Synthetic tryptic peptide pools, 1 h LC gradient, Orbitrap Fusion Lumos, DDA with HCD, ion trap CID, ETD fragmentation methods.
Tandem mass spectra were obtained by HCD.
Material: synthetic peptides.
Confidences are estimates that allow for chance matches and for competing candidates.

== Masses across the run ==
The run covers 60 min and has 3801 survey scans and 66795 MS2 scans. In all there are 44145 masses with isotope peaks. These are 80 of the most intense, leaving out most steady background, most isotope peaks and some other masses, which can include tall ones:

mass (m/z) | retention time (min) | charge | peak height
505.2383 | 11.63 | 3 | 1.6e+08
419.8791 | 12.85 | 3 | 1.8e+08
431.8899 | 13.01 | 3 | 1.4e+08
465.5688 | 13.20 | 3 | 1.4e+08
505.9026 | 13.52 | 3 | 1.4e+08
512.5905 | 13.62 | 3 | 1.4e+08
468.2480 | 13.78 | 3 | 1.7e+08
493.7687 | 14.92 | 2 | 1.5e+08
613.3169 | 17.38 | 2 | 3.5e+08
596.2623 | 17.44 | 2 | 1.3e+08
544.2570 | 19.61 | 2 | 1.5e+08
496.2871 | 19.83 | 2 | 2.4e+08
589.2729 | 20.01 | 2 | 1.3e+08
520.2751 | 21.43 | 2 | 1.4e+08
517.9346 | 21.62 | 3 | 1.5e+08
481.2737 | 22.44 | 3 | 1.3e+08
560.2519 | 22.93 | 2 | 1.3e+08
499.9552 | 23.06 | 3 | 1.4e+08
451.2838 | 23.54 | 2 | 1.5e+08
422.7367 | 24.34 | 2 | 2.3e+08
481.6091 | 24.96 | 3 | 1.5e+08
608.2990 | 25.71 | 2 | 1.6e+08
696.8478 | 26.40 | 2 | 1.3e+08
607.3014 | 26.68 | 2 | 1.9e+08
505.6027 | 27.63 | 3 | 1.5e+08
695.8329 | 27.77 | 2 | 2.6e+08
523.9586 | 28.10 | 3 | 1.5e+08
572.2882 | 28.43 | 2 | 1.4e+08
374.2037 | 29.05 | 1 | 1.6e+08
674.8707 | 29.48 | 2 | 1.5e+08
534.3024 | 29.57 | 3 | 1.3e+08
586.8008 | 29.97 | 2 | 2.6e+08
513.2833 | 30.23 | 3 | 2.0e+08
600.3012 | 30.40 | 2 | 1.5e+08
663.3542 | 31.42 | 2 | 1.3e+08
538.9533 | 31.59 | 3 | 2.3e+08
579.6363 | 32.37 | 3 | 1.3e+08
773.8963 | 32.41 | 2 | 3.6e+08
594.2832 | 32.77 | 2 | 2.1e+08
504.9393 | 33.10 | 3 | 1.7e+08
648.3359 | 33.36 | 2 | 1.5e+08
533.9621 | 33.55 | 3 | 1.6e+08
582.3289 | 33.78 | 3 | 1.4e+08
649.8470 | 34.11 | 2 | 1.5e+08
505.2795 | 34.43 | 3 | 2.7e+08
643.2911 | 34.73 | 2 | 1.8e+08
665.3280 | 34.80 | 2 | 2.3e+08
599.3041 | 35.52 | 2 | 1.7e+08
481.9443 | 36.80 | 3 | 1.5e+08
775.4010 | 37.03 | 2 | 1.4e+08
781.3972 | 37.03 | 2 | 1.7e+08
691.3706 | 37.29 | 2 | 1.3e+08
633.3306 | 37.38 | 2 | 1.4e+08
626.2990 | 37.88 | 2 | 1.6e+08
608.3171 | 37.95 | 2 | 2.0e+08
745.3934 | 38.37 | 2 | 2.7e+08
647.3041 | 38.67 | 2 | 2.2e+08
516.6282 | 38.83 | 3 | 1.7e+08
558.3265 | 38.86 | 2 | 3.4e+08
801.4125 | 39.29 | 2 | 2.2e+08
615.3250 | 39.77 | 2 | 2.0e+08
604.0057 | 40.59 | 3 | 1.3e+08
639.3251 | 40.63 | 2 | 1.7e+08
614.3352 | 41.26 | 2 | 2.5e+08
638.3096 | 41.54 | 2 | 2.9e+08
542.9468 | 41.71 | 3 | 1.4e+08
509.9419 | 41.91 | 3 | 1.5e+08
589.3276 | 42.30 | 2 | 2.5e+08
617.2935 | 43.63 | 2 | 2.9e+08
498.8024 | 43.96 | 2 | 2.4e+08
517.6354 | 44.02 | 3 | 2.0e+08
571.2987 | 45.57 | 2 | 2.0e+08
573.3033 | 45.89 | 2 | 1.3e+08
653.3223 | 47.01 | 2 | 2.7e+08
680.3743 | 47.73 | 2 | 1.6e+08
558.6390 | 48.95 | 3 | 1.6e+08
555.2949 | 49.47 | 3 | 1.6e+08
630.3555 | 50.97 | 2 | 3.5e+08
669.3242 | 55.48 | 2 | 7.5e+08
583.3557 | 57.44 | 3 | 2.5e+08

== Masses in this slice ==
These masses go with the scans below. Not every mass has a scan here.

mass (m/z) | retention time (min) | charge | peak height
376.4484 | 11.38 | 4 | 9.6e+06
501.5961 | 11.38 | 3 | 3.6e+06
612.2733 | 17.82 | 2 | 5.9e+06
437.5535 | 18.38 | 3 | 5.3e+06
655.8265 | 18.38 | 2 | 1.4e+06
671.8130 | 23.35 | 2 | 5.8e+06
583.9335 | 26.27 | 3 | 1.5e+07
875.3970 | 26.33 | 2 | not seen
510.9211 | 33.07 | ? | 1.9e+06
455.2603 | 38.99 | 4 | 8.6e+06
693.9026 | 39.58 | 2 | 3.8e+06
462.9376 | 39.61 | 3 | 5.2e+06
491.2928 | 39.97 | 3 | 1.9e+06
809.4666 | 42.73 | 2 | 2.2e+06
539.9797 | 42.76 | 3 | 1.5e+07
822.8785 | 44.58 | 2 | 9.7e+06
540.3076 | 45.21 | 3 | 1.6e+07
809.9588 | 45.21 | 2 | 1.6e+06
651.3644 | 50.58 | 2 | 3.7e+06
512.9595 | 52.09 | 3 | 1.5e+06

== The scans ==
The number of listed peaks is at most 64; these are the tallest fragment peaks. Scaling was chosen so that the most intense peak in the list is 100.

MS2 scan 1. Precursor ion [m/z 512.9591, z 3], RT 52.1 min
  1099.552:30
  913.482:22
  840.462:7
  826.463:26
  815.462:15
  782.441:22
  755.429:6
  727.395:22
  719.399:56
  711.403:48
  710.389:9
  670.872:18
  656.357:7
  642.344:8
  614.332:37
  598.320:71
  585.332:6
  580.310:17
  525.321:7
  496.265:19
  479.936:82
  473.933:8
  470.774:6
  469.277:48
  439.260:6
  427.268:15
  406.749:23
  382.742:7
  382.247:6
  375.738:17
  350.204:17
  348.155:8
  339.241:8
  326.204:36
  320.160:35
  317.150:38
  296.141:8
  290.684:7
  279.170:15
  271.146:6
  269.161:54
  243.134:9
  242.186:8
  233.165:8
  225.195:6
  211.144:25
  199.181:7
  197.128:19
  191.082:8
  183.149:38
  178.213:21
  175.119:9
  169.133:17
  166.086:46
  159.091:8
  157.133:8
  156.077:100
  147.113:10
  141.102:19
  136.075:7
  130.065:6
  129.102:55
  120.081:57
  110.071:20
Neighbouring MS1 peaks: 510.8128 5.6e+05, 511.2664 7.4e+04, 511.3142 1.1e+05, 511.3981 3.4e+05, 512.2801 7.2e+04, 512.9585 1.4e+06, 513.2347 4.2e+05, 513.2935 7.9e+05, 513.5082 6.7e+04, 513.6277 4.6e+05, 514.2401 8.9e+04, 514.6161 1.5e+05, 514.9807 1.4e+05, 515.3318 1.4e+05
Assignment: VPIKWMALESILH
Confidence in the match: firm, 99%
Fragment matches: imm H = 110.071, y_1+ = 156.077, imm W = 159.091, a_2+ = 169.133, b_2+ = 197.128, b_4-NH3++ = 211.144, internal IK = 242.186, internal LE = 243.134, y_2+ = 269.161, internal PIK = 339.241, y_3+ = 382.247, y_4+ = 469.277, y_12+++ = 479.936, internal PIKW = 525.321, y_5-H2O+ = 580.310, y_5+ = 598.320, y_10++ = 614.332, internal PIKWM = 656.357, y_11++ = 670.872, y_12-H2O++ = 710.389, y_6+ = 711.403, y_12++ = 719.399, internal PIKWMA = 727.395, b_6+ = 755.429, y_7+ = 782.441, b_7+ = 826.463, y_8+ = 913.482, y_9+ = 1099.552

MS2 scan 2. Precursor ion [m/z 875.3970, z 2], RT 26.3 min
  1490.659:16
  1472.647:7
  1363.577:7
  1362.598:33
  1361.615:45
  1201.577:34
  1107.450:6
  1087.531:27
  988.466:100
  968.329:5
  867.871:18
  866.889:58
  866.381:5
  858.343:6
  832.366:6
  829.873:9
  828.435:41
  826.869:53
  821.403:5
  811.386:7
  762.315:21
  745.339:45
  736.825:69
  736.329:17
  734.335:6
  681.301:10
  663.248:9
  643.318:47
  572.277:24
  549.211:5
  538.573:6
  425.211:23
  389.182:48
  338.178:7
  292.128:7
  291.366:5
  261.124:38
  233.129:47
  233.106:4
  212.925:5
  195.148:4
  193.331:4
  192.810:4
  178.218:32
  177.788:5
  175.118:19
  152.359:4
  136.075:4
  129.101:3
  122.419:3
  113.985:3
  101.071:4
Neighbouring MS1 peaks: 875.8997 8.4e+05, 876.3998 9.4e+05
Assignment: PYQC[Carbamidomethyl]NVC[Carbamidomethyl]GKAFSYR
Confidence in the match: firm, 99%
Fragment matches: imm Q = 101.071, imm Y = 136.075, y_1+ = 175.118, a_2+ = 233.129, b_2+ = 261.124, internal YQ = 292.128, y_2+ = 338.178, b_3+ = 389.182, y_3+ = 425.211, b_4+ = 549.211, y_4+ = 572.277, y_5+ = 643.318, b_5+ = 663.248, y_11++ = 681.301, a_6+ = 734.335, y_12-H2O++ = 736.329, y_12-NH3++ = 736.825, y_12++ = 745.339, b_6+ = 762.315, y_13++ = 826.869, y_7+ = 828.435, p-H2O++ = 866.381, p-NH3++ = 866.889, y_8+ = 988.466, y_9+ = 1087.531, b_9+ = 1107.450, y_10+ = 1201.577, y_11+ = 1361.615, y_11+ isotope = 1362.598, y_12-NH3+ = 1472.647

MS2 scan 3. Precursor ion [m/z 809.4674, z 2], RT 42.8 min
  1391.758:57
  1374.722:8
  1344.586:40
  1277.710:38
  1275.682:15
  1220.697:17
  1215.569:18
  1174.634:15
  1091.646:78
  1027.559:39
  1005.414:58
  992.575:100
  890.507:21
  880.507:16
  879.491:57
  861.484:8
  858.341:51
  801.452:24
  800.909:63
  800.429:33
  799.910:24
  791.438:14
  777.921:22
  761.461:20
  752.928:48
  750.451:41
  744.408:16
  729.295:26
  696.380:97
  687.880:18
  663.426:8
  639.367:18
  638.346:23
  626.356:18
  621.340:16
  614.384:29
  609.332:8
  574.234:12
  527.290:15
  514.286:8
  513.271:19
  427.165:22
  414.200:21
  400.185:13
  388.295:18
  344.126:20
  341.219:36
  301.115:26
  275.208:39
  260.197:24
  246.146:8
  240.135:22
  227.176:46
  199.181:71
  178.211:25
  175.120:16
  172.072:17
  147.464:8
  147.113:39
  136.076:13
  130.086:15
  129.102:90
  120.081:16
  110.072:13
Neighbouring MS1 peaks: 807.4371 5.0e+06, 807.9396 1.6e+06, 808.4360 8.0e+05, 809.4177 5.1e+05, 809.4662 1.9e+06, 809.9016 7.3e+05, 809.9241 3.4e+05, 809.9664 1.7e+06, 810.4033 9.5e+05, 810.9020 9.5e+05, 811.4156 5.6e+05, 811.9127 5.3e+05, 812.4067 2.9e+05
Assignment: ILNGEVLESFQKLK
Confidence in the match: firm, 99%
Fragment matches: imm F = 120.081, y_1-H2O+ = 129.102, y_1-NH3+ = 130.086, y_1+ = 147.113, internal NG = 172.072, a_2+ = 199.181, b_2+ = 227.176, y_2+ = 260.197, internal NGE = 301.115, b_3+ = 341.219, y_3+ = 388.295, internal NGEV = 400.185, internal LNGE = 414.200, b_5+ = 527.290, b_6-NH3+ = 609.332, b_6+ = 626.356, y_11++ = 639.367, y_5+ = 663.426, y_12-NH3++ = 687.880, y_12++ = 696.380, y_13-NH3++ = 744.408, y_6+ = 750.451, y_13++ = 752.928, y_7-H2O+ = 861.484, y_7+ = 879.491, y_7+ isotope = 880.507, y_8+ = 992.575, y_9+ = 1091.646, y_10+ = 1220.697, y_11+ = 1277.710, y_12-NH3+ = 1374.722, y_12+ = 1391.758

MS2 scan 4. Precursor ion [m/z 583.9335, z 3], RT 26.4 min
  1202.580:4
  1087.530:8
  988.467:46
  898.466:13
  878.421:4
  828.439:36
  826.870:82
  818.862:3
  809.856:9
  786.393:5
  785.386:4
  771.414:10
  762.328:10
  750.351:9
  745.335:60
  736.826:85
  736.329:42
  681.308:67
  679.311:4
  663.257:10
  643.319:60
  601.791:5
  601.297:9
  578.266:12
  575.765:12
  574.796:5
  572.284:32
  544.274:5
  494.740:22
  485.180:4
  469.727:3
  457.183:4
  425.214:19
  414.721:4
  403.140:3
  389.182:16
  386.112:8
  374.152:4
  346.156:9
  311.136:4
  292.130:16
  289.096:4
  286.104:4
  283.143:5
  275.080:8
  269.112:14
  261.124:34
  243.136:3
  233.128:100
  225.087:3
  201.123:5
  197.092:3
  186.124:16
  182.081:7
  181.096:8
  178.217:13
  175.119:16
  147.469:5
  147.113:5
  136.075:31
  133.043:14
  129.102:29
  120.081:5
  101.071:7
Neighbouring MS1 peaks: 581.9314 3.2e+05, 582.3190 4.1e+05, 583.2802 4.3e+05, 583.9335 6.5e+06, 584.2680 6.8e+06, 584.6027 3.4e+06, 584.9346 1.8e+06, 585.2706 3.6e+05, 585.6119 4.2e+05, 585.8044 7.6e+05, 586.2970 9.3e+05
Same neutral mass as scan 2, in a different charge state and at about the same time. The peaks in common include that scan's y_4+, y_5+, y_7+, y_8+, y_9+, y_11++, y_12++ and y_13++.
Assignment: PYQC[Carbamidomethyl]NVC[Carbamidomethyl]GKAFSYR
Confidence in the match: firm, 99%
Fragment matches: imm Q = 101.071, imm F = 120.081, imm C(cam) = 133.043, imm Y = 136.075, y_1+ = 175.119, internal GK = 186.124, a_2+ = 233.128, b_2+ = 261.124, internal C[Carbamidomethyl]N = 275.080, internal QC[Carbamidomethyl] = 289.096, internal YQ = 292.130, internal C[Carbamidomethyl]GK = 346.156, internal C[Carbamidomethyl]NV = 374.152, b_3+ = 389.182, internal QC[Carbamidomethyl]N = 403.140, y_7++ = 414.721, y_3+ = 425.214, y_8++ = 494.740, y_9++ = 544.274, y_4+ = 572.284, p-NH3+++ = 578.266, y_10++ = 601.297, y_10++ isotope = 601.791, y_5+ = 643.319, b_5+ = 663.257, y_11++ = 681.308, y_12-H2O++ = 736.329, y_12-NH3++ = 736.826, y_12++ = 745.335, b_6+ = 762.328, y_6+ = 771.414, y_13++ = 826.870, y_7+ = 828.439, y_8+ = 988.467, y_9+ = 1087.530

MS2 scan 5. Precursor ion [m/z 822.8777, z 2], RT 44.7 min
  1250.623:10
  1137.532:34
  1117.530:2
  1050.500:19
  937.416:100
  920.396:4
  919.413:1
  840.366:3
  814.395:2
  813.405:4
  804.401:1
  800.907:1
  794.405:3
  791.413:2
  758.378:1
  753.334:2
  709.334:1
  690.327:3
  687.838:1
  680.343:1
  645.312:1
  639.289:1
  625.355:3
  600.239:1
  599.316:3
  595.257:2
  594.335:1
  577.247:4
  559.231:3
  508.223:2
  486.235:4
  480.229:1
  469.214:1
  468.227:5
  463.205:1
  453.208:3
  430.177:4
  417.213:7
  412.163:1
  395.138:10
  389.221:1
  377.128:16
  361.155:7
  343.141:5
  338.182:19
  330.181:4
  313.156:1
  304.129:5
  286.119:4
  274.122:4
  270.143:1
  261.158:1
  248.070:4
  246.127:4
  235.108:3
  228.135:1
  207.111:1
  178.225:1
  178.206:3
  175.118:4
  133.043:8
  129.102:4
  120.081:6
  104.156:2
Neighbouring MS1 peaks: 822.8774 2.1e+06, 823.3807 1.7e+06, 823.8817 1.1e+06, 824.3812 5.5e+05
Assignment: FSC[Carbamidomethyl]LSLPSNWDYR
Confidence in the match: firm, 99%
Fragment matches: imm F = 120.081, imm C(cam) = 133.043, y_1+ = 175.118, a_2+ = 207.111, b_2+ = 235.108, internal C[Carbamidomethyl]L-CO = 246.127, internal SC[Carbamidomethyl] = 248.070, internal C[Carbamidomethyl]L = 274.122, y_2+ = 338.182, internal SC[Carbamidomethyl]L-H2O = 343.141, internal SC[Carbamidomethyl]L = 361.155, b_3-H2O+ = 377.128, b_3+ = 395.138, y_3+ = 453.208, y_7++ = 469.214, a_4+ = 480.229, b_4+ = 508.223, b_5-H2O+ = 577.247, b_5+ = 595.257, internal PSNWD = 600.239, y_4+ = 639.289, b_6-H2O+ = 690.327, y_5+ = 753.334, y_6+ = 840.366, y_7-H2O+ = 919.413, y_7-NH3+ = 920.396, y_7+ = 937.416, y_8+ = 1050.500, y_9+ = 1137.532, y_10+ = 1250.623

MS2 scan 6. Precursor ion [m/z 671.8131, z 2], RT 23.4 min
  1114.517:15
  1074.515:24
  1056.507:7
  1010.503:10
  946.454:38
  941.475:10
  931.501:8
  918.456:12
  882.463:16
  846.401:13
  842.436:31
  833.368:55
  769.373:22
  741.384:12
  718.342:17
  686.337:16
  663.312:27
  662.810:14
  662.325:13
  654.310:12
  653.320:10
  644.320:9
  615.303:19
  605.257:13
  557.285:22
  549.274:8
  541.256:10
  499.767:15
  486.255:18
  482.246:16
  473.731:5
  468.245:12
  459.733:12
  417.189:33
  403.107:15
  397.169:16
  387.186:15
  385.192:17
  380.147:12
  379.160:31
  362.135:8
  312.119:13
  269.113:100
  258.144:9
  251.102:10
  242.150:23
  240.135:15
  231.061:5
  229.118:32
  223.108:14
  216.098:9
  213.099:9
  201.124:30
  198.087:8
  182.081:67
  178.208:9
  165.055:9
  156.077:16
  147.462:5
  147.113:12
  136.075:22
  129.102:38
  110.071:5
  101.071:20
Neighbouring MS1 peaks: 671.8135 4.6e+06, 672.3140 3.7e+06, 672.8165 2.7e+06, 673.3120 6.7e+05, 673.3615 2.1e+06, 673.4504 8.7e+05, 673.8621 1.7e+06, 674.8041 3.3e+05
Assignment: VEKEEAM[Oxidation]IQSY
Confidence in the match: firm, 99%
Fragment matches: imm Q = 101.071, imm Y = 136.075, y_1+ = 182.081, internal QS-H2O = 198.087, a_2+ = 201.124, internal QS = 216.098, b_2+ = 229.118, internal EK-H2O = 240.135, internal IQ = 242.150, y_2-H2O+ = 251.102, internal EK = 258.144, y_2+ = 269.113, y_3-H2O+ = 379.160, y_3-NH3+ = 380.147, internal EKE = 387.186, y_3+ = 397.169, b_7++ = 417.189, b_4-H2O+ = 468.245, b_8++ = 473.731, b_4+ = 486.255, b_5+ = 615.303, p-H2O++ = 662.810, b_6+ = 686.337, b_7-CH4SO+ = 769.373, b_7+ = 833.368, b_8-CH4SO+ = 882.463, a_8+ = 918.456, b_8+ = 946.454, b_9-CH4SO+ = 1010.503, b_9-H2O+ = 1056.507, b_9+ = 1074.515, y_9+ = 1114.517

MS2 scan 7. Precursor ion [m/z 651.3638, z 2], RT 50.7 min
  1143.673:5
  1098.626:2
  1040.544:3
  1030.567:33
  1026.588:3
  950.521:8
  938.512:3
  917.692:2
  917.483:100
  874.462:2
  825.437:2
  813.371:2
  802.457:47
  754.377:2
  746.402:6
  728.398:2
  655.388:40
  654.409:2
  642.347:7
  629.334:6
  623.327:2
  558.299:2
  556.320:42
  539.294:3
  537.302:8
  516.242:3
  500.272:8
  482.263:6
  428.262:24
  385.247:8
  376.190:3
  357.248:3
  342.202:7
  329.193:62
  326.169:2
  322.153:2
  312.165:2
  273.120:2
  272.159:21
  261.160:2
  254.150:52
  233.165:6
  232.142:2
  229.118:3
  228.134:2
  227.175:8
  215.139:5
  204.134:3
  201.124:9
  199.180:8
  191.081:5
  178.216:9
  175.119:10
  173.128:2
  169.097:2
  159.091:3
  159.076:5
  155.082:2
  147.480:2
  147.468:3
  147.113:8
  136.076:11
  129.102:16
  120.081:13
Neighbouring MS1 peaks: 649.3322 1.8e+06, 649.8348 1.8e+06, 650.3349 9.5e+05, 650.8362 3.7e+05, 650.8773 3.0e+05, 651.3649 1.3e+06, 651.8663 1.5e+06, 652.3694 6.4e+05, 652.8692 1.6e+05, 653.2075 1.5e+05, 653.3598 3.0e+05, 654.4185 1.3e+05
Assignment: ASLLDFVQVPGR
Confidence in the match: firm, 99%
Fragment matches: imm F = 120.081, internal PG = 155.082, b_2+ = 159.076, internal SL-CO = 173.128, y_1+ = 175.119, internal LL-CO = 199.180, internal SL = 201.124, internal LL = 227.175, internal VQ = 228.134, internal LD = 229.118, y_2+ = 232.142, b_3-H2O+ = 254.150, b_3+ = 272.159, y_3-NH3+ = 312.165, y_3+ = 329.193, internal LLD = 342.202, a_4+ = 357.248, internal LDF = 376.190, b_4+ = 385.247, y_4+ = 428.262, b_5-H2O+ = 482.263, b_5+ = 500.272, y_5-NH3+ = 539.294, y_5+ = 556.320, b_6-H2O+ = 629.334, y_6+ = 655.388, b_7-H2O+ = 728.398, b_7+ = 746.402, y_7+ = 802.457, b_8+ = 874.462, y_8+ = 917.483, y_9+ = 1030.567

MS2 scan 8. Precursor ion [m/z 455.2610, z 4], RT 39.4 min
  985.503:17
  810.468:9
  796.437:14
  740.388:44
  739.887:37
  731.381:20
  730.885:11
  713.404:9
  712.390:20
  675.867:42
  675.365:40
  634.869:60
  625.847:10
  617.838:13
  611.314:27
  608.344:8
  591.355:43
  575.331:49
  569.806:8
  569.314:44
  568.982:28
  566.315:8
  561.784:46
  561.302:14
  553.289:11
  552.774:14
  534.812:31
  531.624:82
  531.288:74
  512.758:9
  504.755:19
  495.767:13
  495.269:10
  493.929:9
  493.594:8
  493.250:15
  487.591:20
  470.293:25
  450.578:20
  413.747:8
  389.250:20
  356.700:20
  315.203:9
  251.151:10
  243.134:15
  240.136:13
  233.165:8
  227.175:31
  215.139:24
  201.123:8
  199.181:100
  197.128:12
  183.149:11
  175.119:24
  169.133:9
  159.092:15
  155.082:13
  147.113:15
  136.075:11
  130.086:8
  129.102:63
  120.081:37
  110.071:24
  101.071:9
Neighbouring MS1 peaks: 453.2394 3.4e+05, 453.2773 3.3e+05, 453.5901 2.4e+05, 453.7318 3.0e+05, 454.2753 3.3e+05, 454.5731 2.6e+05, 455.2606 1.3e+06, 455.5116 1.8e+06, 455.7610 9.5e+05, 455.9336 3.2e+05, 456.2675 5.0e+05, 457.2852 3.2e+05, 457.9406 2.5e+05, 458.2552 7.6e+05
Assignment: LLLEKVHSWHWTIR
Confidence in the match: firm, 99%
Fragment matches: imm H = 110.071, imm W = 159.092, y_1+ = 175.119, internal TI-H2O = 197.128, a_2+ = 199.181, internal TI = 215.139, b_2+ = 227.175, internal LE = 243.134, y_5++ = 356.700, y_3+ = 389.250, y_10+++ = 450.578, internal LEKV = 470.293, y_7++ = 493.250, y_11+++ = 493.594, y_11+++ isotope = 493.929, y_12+++ = 531.288, y_12+++ isotope = 531.624, y_8-H2O++ = 552.774, y_8++ = 561.784, y_13+++ = 568.982, y_13+++ isotope = 569.314, y_4+ = 575.331, y_9++ = 611.314, y_10++ = 675.365, y_10++ isotope = 675.867, y_5+ = 712.390, y_5+ isotope = 713.404, y_11-H2O++ = 730.885, y_11-NH3++ = 731.381, y_11++ = 739.887, y_11++ isotope = 740.388, y_12++ = 796.437, y_7+ = 985.503

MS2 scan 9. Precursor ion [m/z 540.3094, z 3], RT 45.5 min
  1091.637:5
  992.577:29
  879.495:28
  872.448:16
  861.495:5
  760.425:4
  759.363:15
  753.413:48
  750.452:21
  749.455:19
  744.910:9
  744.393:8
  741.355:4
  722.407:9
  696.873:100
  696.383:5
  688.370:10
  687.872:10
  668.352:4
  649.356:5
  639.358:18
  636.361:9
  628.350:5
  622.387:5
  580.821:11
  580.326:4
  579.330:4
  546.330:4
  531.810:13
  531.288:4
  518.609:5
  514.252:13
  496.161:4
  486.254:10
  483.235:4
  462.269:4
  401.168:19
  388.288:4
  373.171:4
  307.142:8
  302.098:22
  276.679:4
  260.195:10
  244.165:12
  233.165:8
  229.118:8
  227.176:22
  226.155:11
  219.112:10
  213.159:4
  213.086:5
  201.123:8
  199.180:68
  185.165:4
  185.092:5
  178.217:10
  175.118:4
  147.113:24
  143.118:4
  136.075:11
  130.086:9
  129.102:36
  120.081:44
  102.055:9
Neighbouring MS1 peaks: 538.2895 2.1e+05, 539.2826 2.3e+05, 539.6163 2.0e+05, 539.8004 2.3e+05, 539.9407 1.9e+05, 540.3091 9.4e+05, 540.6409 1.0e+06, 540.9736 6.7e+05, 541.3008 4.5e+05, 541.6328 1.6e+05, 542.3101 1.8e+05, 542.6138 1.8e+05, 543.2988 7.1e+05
Compared with scan 3, the neutral mass is about 0.99 Da heavier. Shared peaks include scan 3's y_1+, y_2+, y_3+, y_6+, y_7+, y_8+, y_9+ and y_11++. Shifted by that mass, divided by the ion's charge: scan 3's y_12++ to 696.873, y_13++ to 753.413.
Assignment: ILN[Deamidated]GEVLESFQKLK
Confidence in the match: good, 90%
Fragment matches: imm E = 102.055, imm F = 120.081, y_1-H2O+ = 129.102, y_1-NH3+ = 130.086, y_1+ = 147.113, internal VL-CO = 185.165, a_2+ = 199.180, internal LN[Deamidated]-CO = 201.123, internal VL = 213.159, b_2+ = 227.176, internal LN[Deamidated] = 229.118, y_2+ = 260.195, internal N[Deamidated]GE = 302.098, y_3+ = 388.288, internal N[Deamidated]GEV = 401.168, y_9++ = 546.330, y_11++ = 639.358, y_12-H2O++ = 687.872, y_12-H2O++ isotope = 688.370, y_12++ = 696.873, b_7-H2O+ = 722.407, y_13-NH3++ = 744.910, y_6+ = 750.452, y_13++ = 753.413, y_7-H2O+ = 861.495, y_7+ = 879.495, y_8+ = 992.577, y_9+ = 1091.637

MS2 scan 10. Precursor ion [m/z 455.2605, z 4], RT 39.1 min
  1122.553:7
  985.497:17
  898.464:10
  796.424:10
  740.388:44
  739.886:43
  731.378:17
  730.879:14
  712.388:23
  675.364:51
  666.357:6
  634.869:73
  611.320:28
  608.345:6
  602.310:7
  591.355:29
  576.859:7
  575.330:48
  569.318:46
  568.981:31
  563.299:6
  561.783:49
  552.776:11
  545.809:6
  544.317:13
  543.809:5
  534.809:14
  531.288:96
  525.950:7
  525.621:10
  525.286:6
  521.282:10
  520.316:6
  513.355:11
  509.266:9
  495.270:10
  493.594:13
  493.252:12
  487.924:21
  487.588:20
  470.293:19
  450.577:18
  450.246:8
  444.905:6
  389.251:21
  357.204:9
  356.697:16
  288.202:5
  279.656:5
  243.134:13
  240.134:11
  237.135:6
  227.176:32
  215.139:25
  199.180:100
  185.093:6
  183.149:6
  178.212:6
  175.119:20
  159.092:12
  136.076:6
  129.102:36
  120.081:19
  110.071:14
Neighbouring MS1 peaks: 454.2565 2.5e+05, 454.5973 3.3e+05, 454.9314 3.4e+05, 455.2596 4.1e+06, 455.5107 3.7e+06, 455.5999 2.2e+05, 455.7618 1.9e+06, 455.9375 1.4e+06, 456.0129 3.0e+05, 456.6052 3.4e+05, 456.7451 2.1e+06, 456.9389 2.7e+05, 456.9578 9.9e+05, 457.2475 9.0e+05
The same precursor as scan 8 and at about the same time. The peaks in common include that scan's y_9++, y_10++, y_10+++, y_11++, y_11+++, y_12++, y_12+++ and y_13+++.
Assignment: LLLEKVHSWHWTIR
Confidence in the match: firm, 99%
Fragment matches: imm H = 110.071, imm W = 159.092, y_1+ = 175.119, a_2+ = 199.180, internal TI = 215.139, b_2+ = 227.176, internal VH = 237.135, internal LE = 243.134, y_4-NH3++ = 279.656, y_2+ = 288.202, y_5++ = 356.697, y_5++ isotope = 357.204, y_3+ = 389.251, y_10+++ = 450.577, internal LEKV = 470.293, y_7++ = 493.252, y_11+++ = 493.594, y_12+++ = 531.288, y_8-H2O++ = 552.776, y_8++ = 561.783, y_13+++ = 568.981, y_13+++ isotope = 569.318, y_4+ = 575.330, y_9-H2O++ = 602.310, y_9++ = 611.320, y_10-H2O++ = 666.357, y_10++ = 675.364, y_5+ = 712.388, y_11-H2O++ = 730.879, y_11-NH3++ = 731.378, y_11++ = 739.886, y_11++ isotope = 740.388, y_12++ = 796.424, y_6+ = 898.464, y_7+ = 985.497, y_8+ = 1122.553

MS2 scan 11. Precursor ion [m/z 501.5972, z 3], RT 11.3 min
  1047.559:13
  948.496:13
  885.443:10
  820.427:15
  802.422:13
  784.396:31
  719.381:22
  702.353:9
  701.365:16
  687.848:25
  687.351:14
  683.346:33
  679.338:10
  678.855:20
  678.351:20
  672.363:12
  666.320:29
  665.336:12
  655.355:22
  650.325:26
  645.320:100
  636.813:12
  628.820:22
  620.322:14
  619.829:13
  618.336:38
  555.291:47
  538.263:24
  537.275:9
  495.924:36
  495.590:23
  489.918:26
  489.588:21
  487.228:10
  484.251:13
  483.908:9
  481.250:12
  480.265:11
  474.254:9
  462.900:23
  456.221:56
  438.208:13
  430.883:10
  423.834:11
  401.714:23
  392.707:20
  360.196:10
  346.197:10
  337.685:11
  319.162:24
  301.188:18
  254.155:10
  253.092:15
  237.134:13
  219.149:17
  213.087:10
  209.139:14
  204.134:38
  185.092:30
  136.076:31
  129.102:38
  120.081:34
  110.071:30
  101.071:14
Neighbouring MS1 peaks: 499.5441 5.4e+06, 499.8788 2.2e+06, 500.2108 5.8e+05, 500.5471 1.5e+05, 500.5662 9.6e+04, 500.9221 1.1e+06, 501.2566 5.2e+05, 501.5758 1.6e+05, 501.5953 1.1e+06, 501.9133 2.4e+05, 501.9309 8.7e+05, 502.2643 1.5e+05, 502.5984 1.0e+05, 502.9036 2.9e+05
Assignment: FVRSQTTQVHDGK
Confidence in the match: firm, 99%
Fragment matches: imm Q = 101.071, imm H = 110.071, imm F = 120.081, y_1-H2O+ = 129.102, y_2+ = 204.134, internal VH-CO = 209.139, a_2+ = 219.149, internal VH = 237.134, internal HD = 253.092, y_3+ = 319.162, b_6++ = 360.196, b_7-H2O++ = 401.714, y_4-H2O+ = 438.208, y_4+ = 456.221, p-H2O+++ = 495.590, p-NH3+++ = 495.924, y_5-H2O+ = 537.275, y_5-NH3+ = 538.263, y_5+ = 555.291, b_5+ = 618.336, y_11++ = 628.820, b_11++ = 650.325, y_6-H2O+ = 665.336, y_6-NH3+ = 666.320, y_12++ = 678.351, y_12++ isotope = 678.855, y_6+ = 683.346, b_6-NH3+ = 702.353, b_6+ = 719.381, y_7+ = 784.396, b_7-H2O+ = 802.422, b_7+ = 820.427, y_8+ = 885.443, b_8+ = 948.496, b_9+ = 1047.559

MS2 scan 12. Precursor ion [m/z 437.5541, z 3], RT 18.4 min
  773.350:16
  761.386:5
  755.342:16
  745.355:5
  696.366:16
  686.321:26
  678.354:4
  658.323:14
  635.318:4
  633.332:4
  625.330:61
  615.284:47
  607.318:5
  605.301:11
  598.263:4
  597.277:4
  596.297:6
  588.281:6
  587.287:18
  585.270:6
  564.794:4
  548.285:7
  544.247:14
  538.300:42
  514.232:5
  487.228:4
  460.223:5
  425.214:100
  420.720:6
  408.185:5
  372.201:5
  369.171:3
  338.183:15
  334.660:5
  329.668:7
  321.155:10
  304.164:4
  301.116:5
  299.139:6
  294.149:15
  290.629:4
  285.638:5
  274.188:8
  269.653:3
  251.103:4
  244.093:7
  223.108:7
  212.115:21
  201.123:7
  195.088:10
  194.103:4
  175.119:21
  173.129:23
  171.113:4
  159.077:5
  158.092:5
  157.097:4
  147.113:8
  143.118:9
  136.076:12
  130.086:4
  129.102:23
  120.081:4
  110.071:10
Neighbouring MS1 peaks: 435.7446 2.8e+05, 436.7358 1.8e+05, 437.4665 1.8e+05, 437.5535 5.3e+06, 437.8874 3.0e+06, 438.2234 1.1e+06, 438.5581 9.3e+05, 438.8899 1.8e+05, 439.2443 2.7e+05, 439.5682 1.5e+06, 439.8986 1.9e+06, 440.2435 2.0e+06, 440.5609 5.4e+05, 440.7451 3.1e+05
Assignment: TNRDGAASLSYR
Confidence in the match: firm, 99%
Fragment matches: imm Y = 136.076, y_1-NH3+ = 158.092, internal AS = 159.077, internal SL-CO = 173.129, y_1+ = 175.119, internal SL = 201.123, internal SY-CO = 223.108, internal DGA = 244.093, internal SY = 251.103, y_4++ = 269.653, b_6-H2O++ = 299.139, y_5-H2O++ = 304.164, y_2-NH3+ = 321.155, b_7-H2O++ = 334.660, y_2+ = 338.183, b_3+ = 372.201, y_3-NH3+ = 408.185, y_3+ = 425.214, b_4+ = 487.228, y_4+ = 538.300, b_5+ = 544.247, y_10++ = 548.285, a_6+ = 587.287, a_6+ isotope = 588.281, y_11-H2O++ = 596.297, b_6-H2O+ = 597.277, b_6-NH3+ = 598.263, y_11++ = 605.301, y_5-H2O+ = 607.318, b_6+ = 615.284, y_5+ = 625.330, a_7+ = 658.323, y_6-H2O+ = 678.354, b_7+ = 686.321, y_6+ = 696.366, a_8+ = 745.355, b_8-H2O+ = 755.342, b_8+ = 773.350

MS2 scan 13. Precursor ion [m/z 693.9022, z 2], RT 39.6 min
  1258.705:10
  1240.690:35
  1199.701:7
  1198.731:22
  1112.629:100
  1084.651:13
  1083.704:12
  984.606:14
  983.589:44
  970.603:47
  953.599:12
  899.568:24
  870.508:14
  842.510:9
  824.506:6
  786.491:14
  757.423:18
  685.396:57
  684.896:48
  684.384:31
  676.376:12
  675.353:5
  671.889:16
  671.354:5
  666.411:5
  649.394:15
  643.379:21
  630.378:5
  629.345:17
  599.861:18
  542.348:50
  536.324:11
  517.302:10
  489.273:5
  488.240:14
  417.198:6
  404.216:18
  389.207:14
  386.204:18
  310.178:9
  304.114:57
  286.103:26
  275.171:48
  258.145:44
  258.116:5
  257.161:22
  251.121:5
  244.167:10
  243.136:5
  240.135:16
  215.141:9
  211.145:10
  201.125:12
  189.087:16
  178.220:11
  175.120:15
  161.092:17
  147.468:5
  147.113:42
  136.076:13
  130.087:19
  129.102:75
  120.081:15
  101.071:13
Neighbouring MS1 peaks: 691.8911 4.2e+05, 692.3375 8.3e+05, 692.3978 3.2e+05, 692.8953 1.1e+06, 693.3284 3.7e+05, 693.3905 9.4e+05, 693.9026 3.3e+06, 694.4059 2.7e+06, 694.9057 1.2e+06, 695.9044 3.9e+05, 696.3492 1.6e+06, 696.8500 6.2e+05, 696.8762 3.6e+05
Assignment: TSDIALRLLEQK
Confidence in the match: firm, 99%
Fragment matches: imm Q = 101.071, y_1-H2O+ = 129.102, y_1-NH3+ = 130.087, y_1+ = 147.113, a_2+ = 161.092, b_2+ = 189.087, internal LE-CO = 215.141, internal LE = 243.136, y_2-H2O+ = 257.161, y_2-NH3+ = 258.145, y_2+ = 275.171, b_3-H2O+ = 286.103, b_3+ = 304.114, y_3-H2O+ = 386.204, a_4+ = 389.207, y_3+ = 404.216, b_4+ = 417.198, b_5+ = 488.240, y_4+ = 517.302, y_9++ = 542.348, y_10++ = 599.861, y_5+ = 630.378, y_11++ = 643.379, p-H2O++ = 684.896, p-NH3++ = 685.396, b_7+ = 757.423, y_6+ = 786.491, a_8+ = 842.510, b_8+ = 870.508, y_7+ = 899.568, y_8+ = 970.603, b_9+ = 983.589, b_9+ isotope = 984.606, a_10+ = 1084.651, b_10+ = 1112.629, y_10+ = 1198.731, b_11+ = 1240.690

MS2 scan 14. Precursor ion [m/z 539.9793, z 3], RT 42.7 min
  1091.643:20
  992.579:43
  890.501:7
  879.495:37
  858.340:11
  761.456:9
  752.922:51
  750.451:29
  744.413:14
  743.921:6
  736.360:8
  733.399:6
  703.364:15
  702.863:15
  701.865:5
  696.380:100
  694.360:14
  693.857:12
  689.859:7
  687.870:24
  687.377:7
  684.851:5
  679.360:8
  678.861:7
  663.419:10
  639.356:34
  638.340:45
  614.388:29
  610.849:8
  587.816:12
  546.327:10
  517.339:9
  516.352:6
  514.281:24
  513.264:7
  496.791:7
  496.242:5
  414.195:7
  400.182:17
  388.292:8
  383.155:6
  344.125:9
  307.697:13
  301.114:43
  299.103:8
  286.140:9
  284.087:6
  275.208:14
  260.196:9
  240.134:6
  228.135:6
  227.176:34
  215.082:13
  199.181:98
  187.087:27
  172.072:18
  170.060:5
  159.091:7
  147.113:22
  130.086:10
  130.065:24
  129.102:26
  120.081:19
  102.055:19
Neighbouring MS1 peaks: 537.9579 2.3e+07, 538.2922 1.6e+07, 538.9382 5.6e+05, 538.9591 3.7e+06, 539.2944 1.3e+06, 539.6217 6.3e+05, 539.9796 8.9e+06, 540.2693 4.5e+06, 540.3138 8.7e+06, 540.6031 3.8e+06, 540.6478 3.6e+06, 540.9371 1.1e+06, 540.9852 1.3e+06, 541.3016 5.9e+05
Same neutral mass as scan 3, in a different charge state and at about the same time. Shared peaks include that scan's y_5+, y_6+, y_7+, y_8+, y_9+, y_11++, y_12++ and y_13++.
Assignment: ILNGEVLESFQKLK
Confidence in the match: firm, 99%
Fragment matches: imm E = 102.055, imm F = 120.081, y_1-H2O+ = 129.102, y_1-NH3+ = 130.086, y_1+ = 147.113, internal NG = 172.072, a_2+ = 199.181, b_2+ = 227.176, internal LN = 228.135, y_2+ = 260.196, internal GEV = 286.140, internal NGE = 301.114, y_3+ = 388.292, internal NGEV = 400.182, internal LNGE = 414.195, y_8++ = 496.791, y_4+ = 516.352, y_9++ = 546.327, y_10++ = 610.849, y_11++ = 639.356, y_5+ = 663.419, y_12-H2O++ = 687.377, y_12-NH3++ = 687.870, y_12++ = 696.380, y_13-H2O++ = 743.921, y_13-NH3++ = 744.413, y_6+ = 750.451, y_13++ = 752.922, y_7+ = 879.495, y_8+ = 992.579, y_9+ = 1091.643

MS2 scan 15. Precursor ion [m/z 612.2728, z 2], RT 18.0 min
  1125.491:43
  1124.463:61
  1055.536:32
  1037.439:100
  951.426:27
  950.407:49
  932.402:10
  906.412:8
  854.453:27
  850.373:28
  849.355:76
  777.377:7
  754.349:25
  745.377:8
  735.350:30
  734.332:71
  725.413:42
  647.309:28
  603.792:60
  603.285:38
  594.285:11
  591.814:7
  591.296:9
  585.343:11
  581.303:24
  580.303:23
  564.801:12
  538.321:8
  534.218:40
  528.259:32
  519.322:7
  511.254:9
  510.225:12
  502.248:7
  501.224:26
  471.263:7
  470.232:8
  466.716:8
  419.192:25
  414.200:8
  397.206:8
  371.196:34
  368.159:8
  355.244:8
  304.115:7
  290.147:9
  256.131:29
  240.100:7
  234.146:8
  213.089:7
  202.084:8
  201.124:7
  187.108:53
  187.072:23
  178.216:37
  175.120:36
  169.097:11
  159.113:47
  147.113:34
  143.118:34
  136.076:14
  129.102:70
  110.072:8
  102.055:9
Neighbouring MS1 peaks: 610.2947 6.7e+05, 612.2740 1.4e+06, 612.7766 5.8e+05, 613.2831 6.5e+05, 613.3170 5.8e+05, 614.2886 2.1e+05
Assignment: VSSTDSLDEDR
Confidence in the match: firm, 99%
Fragment matches: imm E = 102.055, a_2+ = 159.113, b_2-H2O+ = 169.097, y_1+ = 175.120, b_2+ = 187.108, internal SL = 201.124, b_3-H2O+ = 256.131, y_2+ = 290.147, internal STD = 304.115, y_3+ = 419.192, y_9-H2O++ = 510.225, y_4+ = 534.218, y_5+ = 647.309, y_6+ = 734.332, y_7+ = 849.355, y_8-H2O+ = 932.402, y_8+ = 950.407, y_8+ isotope = 951.426, y_9+ = 1037.439, y_10+ = 1124.463

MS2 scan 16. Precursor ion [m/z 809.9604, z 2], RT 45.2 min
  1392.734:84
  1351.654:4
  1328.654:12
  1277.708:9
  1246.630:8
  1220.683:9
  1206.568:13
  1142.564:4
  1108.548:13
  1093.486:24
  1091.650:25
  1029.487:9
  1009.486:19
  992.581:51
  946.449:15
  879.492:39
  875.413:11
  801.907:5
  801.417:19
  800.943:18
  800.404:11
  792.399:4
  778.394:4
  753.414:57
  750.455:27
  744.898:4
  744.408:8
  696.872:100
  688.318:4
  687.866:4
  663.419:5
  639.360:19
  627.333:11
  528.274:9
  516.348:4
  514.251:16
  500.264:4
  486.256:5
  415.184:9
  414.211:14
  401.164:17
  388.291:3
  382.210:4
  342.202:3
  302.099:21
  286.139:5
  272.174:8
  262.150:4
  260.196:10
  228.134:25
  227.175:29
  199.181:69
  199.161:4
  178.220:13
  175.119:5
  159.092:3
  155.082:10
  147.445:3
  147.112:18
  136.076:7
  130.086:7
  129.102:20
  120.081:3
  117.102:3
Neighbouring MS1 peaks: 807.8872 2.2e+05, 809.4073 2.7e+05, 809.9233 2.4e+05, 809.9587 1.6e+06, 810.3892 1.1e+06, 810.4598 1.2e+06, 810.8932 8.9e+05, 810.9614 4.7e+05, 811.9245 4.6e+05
Same neutral mass as scan 9, in a different charge state and at about the same time. Recurring here: scan 9's y_3+, y_6+, y_7+, y_8+, y_9+, y_11++, y_12++ and y_13++.
Assignment: ILN[Deamidated]GEVLESFQKLK
Confidence in the match: firm, 99%
Fragment matches: imm F = 120.081, y_1-H2O+ = 129.102, y_1-NH3+ = 130.086, y_1+ = 147.112, a_2+ = 199.181, b_2+ = 227.175, y_2+ = 260.196, internal LN[Deamidated]G = 286.139, internal N[Deamidated]GE = 302.099, b_3+ = 342.202, y_3+ = 388.291, internal N[Deamidated]GEV = 401.164, internal LN[Deamidated]GE = 415.184, y_4+ = 516.348, b_6+ = 627.333, y_11++ = 639.360, y_5+ = 663.419, y_12-H2O++ = 687.866, y_12++ = 696.872, y_13-H2O++ = 744.408, y_13-NH3++ = 744.898, y_6+ = 750.455, y_13++ = 753.414, p-H2O++ = 800.943, y_7+ = 879.492, y_8+ = 992.581, y_9+ = 1091.650, y_10+ = 1220.683, y_11+ = 1277.708, y_12+ = 1392.734

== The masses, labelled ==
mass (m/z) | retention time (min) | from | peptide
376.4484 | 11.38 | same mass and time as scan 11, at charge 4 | FVRSQTTQVHDGK
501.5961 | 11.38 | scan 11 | FVRSQTTQVHDGK
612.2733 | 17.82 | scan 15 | VSSTDSLDEDR
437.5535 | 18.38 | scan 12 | TNRDGAASLSYR
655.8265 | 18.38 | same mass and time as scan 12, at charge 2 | TNRDGAASLSYR
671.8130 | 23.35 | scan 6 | VEKEEAM[Oxidation]IQSY
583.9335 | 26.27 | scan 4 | PYQC[Carbamidomethyl]NVC[Carbamidomethyl]GKAFSYR
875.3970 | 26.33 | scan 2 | PYQC[Carbamidomethyl]NVC[Carbamidomethyl]GKAFSYR
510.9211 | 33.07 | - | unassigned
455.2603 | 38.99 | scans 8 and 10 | LLLEKVHSWHWTIR
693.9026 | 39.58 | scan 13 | TSDIALRLLEQK
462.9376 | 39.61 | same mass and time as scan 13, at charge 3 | TSDIALRLLEQK
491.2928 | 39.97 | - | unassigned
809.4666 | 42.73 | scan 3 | ILNGEVLESFQKLK
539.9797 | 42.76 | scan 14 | ILNGEVLESFQKLK
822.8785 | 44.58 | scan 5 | FSC[Carbamidomethyl]LSLPSNWDYR
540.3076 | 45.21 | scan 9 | ILN[Deamidated]GEVLESFQKLK
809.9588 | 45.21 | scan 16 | ILN[Deamidated]GEVLESFQKLK
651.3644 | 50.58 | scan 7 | ASLLDFVQVPGR
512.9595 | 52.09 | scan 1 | VPIKWMALESILH